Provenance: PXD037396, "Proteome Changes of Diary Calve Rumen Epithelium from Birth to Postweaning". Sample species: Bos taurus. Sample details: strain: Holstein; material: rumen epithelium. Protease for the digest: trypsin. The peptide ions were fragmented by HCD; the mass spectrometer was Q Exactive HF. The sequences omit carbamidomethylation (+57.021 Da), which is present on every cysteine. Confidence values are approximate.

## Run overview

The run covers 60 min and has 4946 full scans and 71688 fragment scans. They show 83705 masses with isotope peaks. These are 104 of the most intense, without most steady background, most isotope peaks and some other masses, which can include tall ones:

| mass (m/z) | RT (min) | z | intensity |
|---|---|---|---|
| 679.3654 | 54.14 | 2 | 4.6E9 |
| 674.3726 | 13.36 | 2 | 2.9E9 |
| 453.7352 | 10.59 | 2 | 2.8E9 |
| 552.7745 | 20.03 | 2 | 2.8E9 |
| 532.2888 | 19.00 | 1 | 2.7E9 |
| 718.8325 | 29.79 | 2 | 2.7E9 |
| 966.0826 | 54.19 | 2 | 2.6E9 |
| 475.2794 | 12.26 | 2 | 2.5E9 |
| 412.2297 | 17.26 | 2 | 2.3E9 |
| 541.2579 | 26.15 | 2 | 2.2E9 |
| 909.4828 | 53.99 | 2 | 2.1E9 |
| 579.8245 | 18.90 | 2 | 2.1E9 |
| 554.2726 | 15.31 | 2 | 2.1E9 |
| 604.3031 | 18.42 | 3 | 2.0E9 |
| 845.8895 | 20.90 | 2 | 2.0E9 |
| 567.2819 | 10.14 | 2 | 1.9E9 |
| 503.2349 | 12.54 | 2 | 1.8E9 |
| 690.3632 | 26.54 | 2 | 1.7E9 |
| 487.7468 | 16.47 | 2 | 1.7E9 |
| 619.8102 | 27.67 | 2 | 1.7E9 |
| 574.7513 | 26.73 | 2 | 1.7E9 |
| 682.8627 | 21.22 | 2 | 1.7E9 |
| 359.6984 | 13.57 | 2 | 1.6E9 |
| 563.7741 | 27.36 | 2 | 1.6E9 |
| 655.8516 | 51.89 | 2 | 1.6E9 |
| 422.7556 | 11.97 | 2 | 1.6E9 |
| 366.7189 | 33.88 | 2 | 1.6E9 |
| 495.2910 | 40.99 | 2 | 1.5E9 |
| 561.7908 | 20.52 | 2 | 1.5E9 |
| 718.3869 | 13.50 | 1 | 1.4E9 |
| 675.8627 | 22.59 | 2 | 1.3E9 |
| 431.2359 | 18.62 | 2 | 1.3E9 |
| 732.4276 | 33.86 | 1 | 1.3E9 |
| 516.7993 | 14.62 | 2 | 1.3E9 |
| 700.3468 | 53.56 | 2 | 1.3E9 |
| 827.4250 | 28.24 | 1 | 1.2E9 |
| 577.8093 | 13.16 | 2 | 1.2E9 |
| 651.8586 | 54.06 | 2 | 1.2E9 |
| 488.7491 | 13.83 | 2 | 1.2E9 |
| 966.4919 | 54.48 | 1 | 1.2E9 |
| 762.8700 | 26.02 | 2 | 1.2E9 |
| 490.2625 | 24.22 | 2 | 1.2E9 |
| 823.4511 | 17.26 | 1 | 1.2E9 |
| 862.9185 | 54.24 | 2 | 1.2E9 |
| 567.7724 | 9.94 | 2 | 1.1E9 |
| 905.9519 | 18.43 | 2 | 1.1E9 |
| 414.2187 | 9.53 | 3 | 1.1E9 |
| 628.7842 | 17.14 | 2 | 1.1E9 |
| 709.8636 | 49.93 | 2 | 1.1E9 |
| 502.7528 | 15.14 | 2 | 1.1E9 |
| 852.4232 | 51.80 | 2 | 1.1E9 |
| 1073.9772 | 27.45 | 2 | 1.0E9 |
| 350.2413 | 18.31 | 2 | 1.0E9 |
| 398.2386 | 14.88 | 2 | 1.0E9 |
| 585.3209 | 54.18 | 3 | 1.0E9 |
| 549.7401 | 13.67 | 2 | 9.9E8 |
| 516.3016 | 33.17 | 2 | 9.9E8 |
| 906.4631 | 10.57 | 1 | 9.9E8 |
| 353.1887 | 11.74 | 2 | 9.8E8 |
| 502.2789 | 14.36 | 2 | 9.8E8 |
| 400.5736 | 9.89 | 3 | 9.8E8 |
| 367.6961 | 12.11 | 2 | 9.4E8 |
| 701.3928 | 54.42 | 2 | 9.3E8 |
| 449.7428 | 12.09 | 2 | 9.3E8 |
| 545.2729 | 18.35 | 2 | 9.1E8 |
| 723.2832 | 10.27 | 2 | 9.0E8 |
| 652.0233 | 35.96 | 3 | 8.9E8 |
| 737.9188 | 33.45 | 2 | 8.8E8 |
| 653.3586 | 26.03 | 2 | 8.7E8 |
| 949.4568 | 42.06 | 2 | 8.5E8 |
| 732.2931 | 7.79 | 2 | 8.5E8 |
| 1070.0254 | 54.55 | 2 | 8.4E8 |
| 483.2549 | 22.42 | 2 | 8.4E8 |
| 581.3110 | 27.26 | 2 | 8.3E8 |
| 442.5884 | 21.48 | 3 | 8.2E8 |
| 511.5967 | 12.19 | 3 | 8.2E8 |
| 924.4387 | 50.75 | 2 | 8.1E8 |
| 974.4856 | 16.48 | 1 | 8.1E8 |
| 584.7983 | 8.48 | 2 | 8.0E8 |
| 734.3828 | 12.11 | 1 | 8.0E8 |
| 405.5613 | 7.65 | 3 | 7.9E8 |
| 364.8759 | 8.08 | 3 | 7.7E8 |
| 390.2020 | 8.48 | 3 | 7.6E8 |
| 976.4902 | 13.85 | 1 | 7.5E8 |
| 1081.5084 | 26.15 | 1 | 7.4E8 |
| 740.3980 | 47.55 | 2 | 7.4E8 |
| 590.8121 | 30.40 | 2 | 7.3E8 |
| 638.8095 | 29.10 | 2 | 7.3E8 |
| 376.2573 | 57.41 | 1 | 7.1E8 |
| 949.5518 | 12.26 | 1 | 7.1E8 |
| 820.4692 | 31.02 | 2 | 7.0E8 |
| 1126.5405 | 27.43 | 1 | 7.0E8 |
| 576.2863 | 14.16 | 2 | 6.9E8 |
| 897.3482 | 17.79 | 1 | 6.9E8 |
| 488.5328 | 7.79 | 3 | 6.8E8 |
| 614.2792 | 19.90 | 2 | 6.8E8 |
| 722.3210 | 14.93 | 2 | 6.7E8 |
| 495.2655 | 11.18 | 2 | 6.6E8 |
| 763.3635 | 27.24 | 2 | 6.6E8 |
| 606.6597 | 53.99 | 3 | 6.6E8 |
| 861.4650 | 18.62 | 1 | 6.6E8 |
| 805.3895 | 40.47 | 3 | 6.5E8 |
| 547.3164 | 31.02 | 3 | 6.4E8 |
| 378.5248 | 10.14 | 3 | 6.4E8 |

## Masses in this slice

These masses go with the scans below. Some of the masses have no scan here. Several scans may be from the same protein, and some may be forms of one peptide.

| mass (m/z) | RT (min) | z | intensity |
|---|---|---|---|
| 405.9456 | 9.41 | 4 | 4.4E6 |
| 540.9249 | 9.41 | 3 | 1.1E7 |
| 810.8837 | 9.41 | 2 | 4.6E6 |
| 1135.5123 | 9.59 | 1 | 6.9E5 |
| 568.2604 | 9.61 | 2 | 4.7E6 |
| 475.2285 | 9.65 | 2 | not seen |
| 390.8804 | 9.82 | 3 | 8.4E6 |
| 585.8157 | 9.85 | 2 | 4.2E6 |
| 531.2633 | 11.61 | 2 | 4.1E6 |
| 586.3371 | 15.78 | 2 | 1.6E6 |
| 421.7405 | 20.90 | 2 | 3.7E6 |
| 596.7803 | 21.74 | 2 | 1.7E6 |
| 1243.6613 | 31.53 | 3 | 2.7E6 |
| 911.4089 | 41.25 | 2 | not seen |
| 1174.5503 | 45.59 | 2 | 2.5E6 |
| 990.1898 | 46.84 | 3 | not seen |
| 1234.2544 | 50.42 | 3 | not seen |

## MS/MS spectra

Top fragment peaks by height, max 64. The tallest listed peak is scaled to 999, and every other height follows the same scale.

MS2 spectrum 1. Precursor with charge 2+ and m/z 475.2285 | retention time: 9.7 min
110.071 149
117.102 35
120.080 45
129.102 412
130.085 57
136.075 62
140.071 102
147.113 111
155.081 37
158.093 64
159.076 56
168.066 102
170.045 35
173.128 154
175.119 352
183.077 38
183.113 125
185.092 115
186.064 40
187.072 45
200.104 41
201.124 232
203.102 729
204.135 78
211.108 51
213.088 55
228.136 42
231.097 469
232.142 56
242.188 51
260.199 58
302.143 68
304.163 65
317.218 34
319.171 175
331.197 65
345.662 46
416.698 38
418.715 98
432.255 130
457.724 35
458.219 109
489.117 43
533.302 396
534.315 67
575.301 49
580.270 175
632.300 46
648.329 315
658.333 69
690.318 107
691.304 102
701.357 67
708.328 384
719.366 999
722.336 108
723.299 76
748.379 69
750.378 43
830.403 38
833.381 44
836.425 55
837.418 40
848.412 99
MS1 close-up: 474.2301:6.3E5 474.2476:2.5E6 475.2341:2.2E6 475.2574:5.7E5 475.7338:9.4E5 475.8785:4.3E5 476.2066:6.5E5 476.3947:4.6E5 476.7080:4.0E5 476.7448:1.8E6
Best match: TEADTISGR
P(correct): 0.90
From: Olfactomedin-like protein 3 (OLFML3, Q0VCP3)
Peak identities:
158.093 → y1-NH3
159.076 → internal AD-CO
173.128 → internal IS-CO
175.119 → y1
183.113 → internal IS-H2O
187.072 → internal AD
201.124 → internal IS
203.102 → a2
213.088 → b2-H2O
231.097 → b2
232.142 → y2
302.143 → y3-NH3
319.171 → y3
432.255 → y4
533.302 → y5
648.329 → y6
701.357 → y7-H2O
719.366 → y7
830.403 → y8-H2O
848.412 → y8

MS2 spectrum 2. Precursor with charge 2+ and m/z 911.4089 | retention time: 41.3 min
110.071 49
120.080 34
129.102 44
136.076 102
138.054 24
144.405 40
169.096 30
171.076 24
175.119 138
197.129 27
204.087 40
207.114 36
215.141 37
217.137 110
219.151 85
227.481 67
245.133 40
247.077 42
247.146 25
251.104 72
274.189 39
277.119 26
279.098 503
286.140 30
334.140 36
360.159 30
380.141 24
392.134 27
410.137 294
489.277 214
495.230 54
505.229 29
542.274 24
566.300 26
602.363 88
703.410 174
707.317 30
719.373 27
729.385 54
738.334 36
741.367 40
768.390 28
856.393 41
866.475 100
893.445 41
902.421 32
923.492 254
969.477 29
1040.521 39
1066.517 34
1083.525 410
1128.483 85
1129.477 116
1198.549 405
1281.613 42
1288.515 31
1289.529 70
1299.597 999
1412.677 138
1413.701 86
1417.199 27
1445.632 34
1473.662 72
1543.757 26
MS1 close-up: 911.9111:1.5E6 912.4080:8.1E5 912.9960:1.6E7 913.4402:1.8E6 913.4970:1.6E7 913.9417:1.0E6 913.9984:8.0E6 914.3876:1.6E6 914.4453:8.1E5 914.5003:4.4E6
Best match: YDMITDCGYTISQVR
P(correct): 0.99
From: Olfactomedin-like protein 3 (OLFML3, Q0VCP3)
Peak identities:
136.076 → imm. Y
175.119 → y1
197.129 → internal IT-H2O
215.141 → internal IT
217.137 → internal MI-CO
245.133 → internal MI
251.104 → a2
274.189 → y2
279.098 → b2
360.159 → internal DMI
410.137 → b3
489.277 → y4
602.363 → y5
703.410 → y6
866.475 → y7
923.492 → y8
1083.525 → y9
1198.549 → y10
1299.597 → y11
1412.677 → y12

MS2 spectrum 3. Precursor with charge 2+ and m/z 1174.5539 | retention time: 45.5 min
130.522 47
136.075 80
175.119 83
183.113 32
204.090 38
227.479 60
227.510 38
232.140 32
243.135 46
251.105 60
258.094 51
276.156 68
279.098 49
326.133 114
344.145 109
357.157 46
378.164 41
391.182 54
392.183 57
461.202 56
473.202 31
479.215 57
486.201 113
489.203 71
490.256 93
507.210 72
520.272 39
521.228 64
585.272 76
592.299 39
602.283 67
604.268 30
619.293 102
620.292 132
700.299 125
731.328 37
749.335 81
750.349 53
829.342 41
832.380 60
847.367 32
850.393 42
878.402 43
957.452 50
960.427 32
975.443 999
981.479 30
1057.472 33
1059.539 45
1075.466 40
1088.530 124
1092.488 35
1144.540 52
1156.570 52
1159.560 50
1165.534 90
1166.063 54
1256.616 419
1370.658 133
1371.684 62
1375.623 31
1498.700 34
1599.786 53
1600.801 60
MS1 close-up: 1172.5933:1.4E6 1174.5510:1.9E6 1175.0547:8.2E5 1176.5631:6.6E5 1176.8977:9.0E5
Best match: EVDYLETQNPALPCVEVDEK
P(correct): 0.99
From: Olfactomedin-like protein 3 (OLFML3, Q0VCP3)
Peak identities:
136.075 → imm. Y
243.135 → internal LE
276.156 → y2
279.098 → internal DY
326.133 → b3-H2O
344.145 → b3
357.157 → internal PCV
378.164 → internal VDY
391.182 → y3
392.183 → internal DYL
473.202 → internal ETQN
479.215 → a4
486.201 → internal PCVE
489.203 → b4-H2O
490.256 → y4
507.210 → b4
521.228 → internal DYLE
585.272 → internal PCVEV
592.299 → a5
602.283 → b5-H2O
619.293 → y5
620.292 → b5
700.299 → internal PCVEVD
731.328 → b6-H2O
749.335 → b6
832.380 → b7-H2O
850.393 → b7
878.402 → y7
957.452 → y8-H2O
960.427 → b8-H2O
975.443 → y8
1075.466 → b9-NH3
1088.530 → y9
1092.488 → b9
1159.560 → y10
1165.534 → precursor-H2O^2
1256.616 → y11
1370.658 → y12
1498.700 → y13
1599.786 → y14
1600.801 → y14 isotope

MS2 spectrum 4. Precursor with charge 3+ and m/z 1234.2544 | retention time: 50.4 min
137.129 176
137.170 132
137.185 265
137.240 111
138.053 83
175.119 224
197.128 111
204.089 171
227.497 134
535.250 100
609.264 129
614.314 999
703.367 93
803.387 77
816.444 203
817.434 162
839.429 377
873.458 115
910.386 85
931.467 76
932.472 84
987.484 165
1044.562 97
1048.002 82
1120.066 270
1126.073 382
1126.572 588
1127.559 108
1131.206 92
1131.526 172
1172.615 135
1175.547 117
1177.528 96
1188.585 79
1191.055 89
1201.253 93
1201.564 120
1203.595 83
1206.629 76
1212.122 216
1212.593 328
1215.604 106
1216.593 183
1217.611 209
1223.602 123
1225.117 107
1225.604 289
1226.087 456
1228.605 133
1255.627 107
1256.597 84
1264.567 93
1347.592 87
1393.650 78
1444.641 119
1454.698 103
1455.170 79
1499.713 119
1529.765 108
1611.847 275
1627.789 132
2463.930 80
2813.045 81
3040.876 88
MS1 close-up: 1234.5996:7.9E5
Best match: VPLHAFQANN[Deamidated]YPHDFVDCSTVDKLDLSPWASR
P(correct): 0.35
Alternatives: VPLHAFQAN[Deamidated]NYPHDFVDCSTVDKLDLSPWASR, 0.30; VPLHAFQANNYPHDFVDCSTVDKLDLSPWASR with an M+1 precursor, 0.10; VPLHAFQ[Deamidated]ANNYPHDFVDCSTVDKLDLSPWASR, 0.10
From: Lactoperoxidase (LPO, P80025)
Peak identities, assuming the first:
175.119 → y1
197.128 → b2
803.387 → b14^2
816.444 → y7
931.467 → y8
932.472 → y8 isotope
1044.562 → y9
1256.597 → b11
1499.713 → b26^2

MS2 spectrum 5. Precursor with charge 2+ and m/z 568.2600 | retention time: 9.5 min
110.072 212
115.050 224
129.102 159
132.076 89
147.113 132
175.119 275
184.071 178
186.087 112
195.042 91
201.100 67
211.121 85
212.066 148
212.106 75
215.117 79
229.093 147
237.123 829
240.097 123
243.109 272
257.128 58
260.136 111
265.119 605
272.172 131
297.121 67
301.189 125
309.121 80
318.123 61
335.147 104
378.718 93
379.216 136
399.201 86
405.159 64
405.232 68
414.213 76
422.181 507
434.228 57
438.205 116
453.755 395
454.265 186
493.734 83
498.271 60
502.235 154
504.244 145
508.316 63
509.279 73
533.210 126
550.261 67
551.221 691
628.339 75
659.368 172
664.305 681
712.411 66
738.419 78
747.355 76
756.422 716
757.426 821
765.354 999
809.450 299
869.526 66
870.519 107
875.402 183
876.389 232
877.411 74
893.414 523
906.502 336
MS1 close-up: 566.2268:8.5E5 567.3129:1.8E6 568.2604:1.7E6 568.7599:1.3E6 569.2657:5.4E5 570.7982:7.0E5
Best match: GGQQTLESCR
P(correct): 0.99
From: Desmocollin-3 (DSC3, Q28060)
Peak identities:
115.050 → b2
175.119 → y1
186.087 → internal GQ
215.117 → a3
243.109 → b3
318.123 → y2-NH3
335.147 → y2
405.159 → y3-NH3
422.181 → y3
438.205 → y7-H2O^2
502.235 → y8-H2O^2
533.210 → y4-H2O
551.221 → y4
664.305 → y5
765.354 → y6
875.402 → y7-H2O
876.389 → y7-NH3
893.414 → y7

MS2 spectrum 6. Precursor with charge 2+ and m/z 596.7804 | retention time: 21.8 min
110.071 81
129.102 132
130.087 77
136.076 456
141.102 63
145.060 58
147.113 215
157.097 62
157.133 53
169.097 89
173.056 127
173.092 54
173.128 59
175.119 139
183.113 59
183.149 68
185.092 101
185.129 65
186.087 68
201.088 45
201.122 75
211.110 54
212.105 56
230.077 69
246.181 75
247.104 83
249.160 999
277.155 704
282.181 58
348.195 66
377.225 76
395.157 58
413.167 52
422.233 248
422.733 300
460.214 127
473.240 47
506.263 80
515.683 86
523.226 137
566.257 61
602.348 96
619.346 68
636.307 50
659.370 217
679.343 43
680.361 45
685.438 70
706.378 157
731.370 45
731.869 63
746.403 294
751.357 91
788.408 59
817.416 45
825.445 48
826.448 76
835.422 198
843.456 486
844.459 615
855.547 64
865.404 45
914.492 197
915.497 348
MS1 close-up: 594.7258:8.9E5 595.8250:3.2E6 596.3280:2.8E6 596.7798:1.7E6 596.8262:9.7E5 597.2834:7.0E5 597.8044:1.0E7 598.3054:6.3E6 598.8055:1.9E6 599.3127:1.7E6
Best match: N[Deamidated]GGQESIEMVK
P(correct): 0.90
From: Desmocollin-3 (DSC3, Q28060)
Peak identities:
129.102 → y1-H2O
130.087 → y1-NH3
145.060 → a2
147.113 → y1
173.056 → b2
230.077 → b3
246.181 → y2
377.225 → y3
473.240 → y8-H2O^2
506.263 → y4
619.346 → y5
706.378 → y6
817.416 → y7-H2O
835.422 → y7

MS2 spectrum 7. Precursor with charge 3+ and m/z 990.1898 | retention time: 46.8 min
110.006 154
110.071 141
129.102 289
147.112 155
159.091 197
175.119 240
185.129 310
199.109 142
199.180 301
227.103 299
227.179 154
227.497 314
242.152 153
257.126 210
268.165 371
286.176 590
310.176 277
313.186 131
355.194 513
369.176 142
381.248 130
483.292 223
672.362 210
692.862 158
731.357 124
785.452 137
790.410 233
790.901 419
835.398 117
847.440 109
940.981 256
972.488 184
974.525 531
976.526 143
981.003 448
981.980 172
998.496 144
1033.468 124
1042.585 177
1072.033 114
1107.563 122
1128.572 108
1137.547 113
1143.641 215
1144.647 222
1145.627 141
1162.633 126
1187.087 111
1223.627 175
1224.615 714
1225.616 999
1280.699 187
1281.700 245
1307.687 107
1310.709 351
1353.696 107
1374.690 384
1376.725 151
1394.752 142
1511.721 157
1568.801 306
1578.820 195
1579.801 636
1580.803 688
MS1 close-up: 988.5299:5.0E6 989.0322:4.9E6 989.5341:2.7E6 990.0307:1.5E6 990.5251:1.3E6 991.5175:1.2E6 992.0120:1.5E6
Best match: IIQQIVIQN[Deamidated]DKGQDPDSTPLENFNIK
P(correct): 0.55
Alternatives: IIQQIVIQ[Deamidated]NDKGQDPDSTPLENFNIK, 0.15; IIQQIVIQNDKGQ[Deamidated]DPDSTPLENFNIK, 0.10; IIQQIVIQNDKGQDPDSTPLENFNIK with an M+1 precursor, 0.05
From: Disheveled-associated activator of morphogenesis 1 (DAAM1, A0A3Q1MPI7)
Peak identities, assuming the first:
129.102 → y1-H2O
147.112 → y1
199.180 → a2
227.179 → b2
483.292 → b4
974.525 → y8
1137.547 → y20^2
1162.633 → y10
1187.087 → y21^2
1224.615 → b22^2
1374.690 → y12

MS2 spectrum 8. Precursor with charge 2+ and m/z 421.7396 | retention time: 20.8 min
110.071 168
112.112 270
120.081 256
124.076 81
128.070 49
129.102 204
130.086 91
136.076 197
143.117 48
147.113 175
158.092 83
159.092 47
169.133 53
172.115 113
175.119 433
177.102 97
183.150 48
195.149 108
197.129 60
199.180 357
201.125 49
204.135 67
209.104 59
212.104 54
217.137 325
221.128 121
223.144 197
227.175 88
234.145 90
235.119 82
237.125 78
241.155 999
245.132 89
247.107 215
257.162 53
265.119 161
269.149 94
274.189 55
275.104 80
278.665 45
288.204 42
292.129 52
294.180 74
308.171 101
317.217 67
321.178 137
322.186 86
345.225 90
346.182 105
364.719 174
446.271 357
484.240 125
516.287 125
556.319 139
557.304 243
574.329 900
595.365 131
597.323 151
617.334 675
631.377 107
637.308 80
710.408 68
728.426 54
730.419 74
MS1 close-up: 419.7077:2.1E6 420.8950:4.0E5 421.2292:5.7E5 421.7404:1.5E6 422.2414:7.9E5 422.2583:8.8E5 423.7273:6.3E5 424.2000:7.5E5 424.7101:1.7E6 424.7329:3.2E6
Best match: KPPAQSSK
P(correct): 0.55
From: Protein FAM229B (FAM229B, Q0D252), if the peptide is right
Peak identities:
129.102 → y1-H2O
130.086 → y1-NH3
147.113 → y1
234.145 → y2
321.178 → y3
617.334 → y6

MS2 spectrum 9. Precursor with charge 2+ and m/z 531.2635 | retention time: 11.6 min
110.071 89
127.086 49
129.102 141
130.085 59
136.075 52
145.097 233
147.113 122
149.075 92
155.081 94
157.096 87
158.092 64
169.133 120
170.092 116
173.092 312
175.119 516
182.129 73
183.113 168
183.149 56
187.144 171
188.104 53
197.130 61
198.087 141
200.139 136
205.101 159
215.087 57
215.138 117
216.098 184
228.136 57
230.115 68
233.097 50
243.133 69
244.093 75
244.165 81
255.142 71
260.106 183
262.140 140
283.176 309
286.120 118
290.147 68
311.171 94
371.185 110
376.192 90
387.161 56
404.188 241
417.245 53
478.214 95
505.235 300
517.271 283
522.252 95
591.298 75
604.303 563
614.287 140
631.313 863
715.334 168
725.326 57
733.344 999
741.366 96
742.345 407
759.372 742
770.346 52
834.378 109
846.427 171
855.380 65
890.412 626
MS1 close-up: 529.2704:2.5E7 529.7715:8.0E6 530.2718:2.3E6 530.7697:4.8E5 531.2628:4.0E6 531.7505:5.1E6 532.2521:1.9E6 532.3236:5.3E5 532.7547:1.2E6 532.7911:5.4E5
Best match: GGTIEVENSR
P(correct): 0.99
From: Desmocollin-3 (DSC3, Q28060)
Peak identities:
158.092 → y1-NH3
175.119 → y1
188.104 → a3
198.087 → b3-H2O
216.098 → b3
311.171 → b4-H2O
376.192 → y3
505.235 → y4
522.252 → precursor-H2O^2
604.303 → y5
715.334 → y6-H2O
733.344 → y6
846.427 → y7

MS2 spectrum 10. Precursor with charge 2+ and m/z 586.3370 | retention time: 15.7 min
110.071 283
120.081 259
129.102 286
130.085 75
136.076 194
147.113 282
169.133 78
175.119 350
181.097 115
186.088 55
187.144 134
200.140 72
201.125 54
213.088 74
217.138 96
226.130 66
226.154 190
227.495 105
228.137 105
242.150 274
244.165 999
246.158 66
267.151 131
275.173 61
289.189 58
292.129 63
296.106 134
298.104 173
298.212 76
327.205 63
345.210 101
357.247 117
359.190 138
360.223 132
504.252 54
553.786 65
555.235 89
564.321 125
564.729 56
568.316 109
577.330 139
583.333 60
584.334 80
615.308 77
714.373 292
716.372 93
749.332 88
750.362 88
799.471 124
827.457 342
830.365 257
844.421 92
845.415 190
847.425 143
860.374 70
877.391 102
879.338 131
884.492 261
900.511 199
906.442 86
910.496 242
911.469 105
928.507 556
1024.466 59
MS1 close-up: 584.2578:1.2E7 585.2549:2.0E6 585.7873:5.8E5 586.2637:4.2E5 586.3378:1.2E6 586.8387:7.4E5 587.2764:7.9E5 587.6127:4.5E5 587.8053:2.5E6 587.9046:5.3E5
Best match: TLDREVITPK
P(correct): 0.99
From: Desmocollin-3 (DSC3, Q28060)
Peak identities:
129.102 → y1-H2O
130.085 → y1-NH3
147.113 → y1
187.144 → a2
226.154 → y2-H2O
244.165 → y2
327.205 → y3-H2O
345.210 → y3
577.330 → precursor-H2O^2
615.308 → b5
714.373 → b6
799.471 → a7
827.457 → b7
900.511 → a8
910.496 → b8-H2O
911.469 → b8-NH3
928.507 → b8

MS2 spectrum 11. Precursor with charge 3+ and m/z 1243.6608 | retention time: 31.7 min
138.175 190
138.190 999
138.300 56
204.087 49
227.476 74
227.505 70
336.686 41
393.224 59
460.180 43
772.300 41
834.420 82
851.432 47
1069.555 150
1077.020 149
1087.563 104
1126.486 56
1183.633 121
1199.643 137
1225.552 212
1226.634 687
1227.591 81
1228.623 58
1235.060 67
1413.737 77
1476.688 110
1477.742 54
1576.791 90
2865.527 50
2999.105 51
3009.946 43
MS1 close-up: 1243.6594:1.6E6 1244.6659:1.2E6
Best match: no reliable match

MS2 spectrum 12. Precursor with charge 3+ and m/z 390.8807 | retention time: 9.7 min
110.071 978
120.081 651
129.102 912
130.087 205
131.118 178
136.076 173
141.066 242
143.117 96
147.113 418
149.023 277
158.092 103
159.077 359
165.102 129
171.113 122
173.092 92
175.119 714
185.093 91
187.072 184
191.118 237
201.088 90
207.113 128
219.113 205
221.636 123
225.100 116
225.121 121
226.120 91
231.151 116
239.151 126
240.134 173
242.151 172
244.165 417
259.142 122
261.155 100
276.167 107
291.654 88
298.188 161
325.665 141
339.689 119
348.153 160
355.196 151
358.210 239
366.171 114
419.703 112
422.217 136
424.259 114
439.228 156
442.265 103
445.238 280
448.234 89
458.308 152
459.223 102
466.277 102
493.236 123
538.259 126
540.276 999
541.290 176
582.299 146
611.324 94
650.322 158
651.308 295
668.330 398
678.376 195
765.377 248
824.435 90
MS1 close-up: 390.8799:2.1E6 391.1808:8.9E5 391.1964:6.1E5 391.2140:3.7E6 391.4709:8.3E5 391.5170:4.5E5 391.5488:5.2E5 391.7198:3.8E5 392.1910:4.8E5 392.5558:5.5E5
Best match: KFAELHSPNK
P(correct): 0.99
From: Cytosolic non-specific dipeptidase (CNDP2, Q3ZC84)
Peak identities:
110.071 → imm. H
120.081 → imm. F
129.102 → y1-H2O
130.087 → y1-NH3
147.113 → y1
165.102 → b3-H2O^2
259.142 → b2-NH3
261.155 → y2
276.167 → b2
291.654 → y5^2
339.689 → y6-NH3^2
348.153 → internal FAE
358.210 → y3
439.228 → y8-H2O^2
445.238 → y4
448.234 → y8^2
459.223 → b4-NH3
582.299 → y5
824.435 → y7

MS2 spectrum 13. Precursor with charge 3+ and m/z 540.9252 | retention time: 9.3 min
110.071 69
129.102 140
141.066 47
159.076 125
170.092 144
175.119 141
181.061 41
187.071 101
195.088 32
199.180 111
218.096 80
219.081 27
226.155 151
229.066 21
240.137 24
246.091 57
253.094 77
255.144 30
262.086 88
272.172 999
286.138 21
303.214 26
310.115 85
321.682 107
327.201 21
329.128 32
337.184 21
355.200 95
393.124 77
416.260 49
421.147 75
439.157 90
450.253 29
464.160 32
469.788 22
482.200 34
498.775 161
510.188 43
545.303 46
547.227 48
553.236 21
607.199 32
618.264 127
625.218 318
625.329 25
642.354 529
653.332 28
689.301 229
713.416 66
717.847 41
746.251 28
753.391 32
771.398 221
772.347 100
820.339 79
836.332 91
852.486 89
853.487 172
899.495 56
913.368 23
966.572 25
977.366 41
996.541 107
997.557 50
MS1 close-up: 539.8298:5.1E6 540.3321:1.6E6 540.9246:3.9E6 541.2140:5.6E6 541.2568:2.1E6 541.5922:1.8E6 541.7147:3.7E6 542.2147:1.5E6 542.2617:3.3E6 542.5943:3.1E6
Best match: GEEGHDPKEPEQLR
P(correct): 0.99
From: Heterogeneous nuclear ribonucleoprotein A3 (HNRNPA3, A0AAA9TZ00)
Peak identities:
110.071 → imm. H
159.076 → a2
175.119 → y1
187.071 → b2
310.115 → internal GHD
321.682 → y5^2
416.260 → y3
439.157 → internal EGHD
450.253 → y7^2
482.200 → a5
498.775 → y8^2
510.188 → b5
545.303 → y4
607.199 → b6-H2O
625.218 → b6
625.329 → y5-NH3
642.354 → y5
653.332 → y11^2
717.847 → y12^2
753.391 → y6-H2O
771.398 → y6
899.495 → y7
996.541 → y8
Likely also present: NMM[Oxidation]AACDPR, charge 2, m/z 541.21; its peaks: b2 246.091, y2 272.172, b3 393.124, b4 464.160, y4 547.227, y5 618.264, y6 689.301, y7 836.332

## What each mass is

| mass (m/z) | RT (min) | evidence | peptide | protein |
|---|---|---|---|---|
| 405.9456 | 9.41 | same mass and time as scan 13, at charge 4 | GEEGHDPKEPEQLR | HNRNPA3 |
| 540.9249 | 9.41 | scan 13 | GEEGHDPKEPEQLR | HNRNPA3 |
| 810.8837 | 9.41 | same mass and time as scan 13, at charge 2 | GEEGHDPKEPEQLR | HNRNPA3 |
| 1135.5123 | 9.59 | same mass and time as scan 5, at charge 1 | GGQQTLESCR | DSC3 |
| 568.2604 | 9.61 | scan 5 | GGQQTLESCR | DSC3 |
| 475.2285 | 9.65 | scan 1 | TEADTISGR | OLFML3 |
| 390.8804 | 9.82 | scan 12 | KFAELHSPNK | CNDP2 |
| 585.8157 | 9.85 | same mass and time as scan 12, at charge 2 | KFAELHSPNK | CNDP2 |
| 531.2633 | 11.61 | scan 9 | GGTIEVENSR | DSC3 |
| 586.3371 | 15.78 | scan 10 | TLDREVITPK | DSC3 |
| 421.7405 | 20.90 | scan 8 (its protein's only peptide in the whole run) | KPPAQSSK (uncertain) | FAM229B, if the peptide is right (rests on one peptide) |
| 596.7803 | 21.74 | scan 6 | N[Deamidated]GGQESIEMVK | DSC3 |
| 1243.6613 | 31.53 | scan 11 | not assigned | - |
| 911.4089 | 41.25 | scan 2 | YDMITDCGYTISQVR | OLFML3 |
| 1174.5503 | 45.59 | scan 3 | EVDYLETQNPALPCVEVDEK | OLFML3 |
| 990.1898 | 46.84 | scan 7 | IIQQIVIQN[Deamidated]DKGQDPDSTPLENFNIK (modification uncertain) | DAAM1 |
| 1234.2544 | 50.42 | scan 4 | VPLHAFQANN[Deamidated]YPHDFVDCSTVDKLDLSPWASR (modification uncertain) | LPO |

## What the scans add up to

- Scans 1, 2 and 3: 3 peptides of Olfactomedin-like protein 3 (OLFML3, Q0VCP3). These scans cover residues 78-86, 93-112 and 129-143 of its 406 residues.
- Scans 5, 6, 9 and 10: 4 peptides of Desmocollin-3 (DSC3, Q28060). These scans cover residues 532-541, 773-793 and 806-815 of its 896 residues.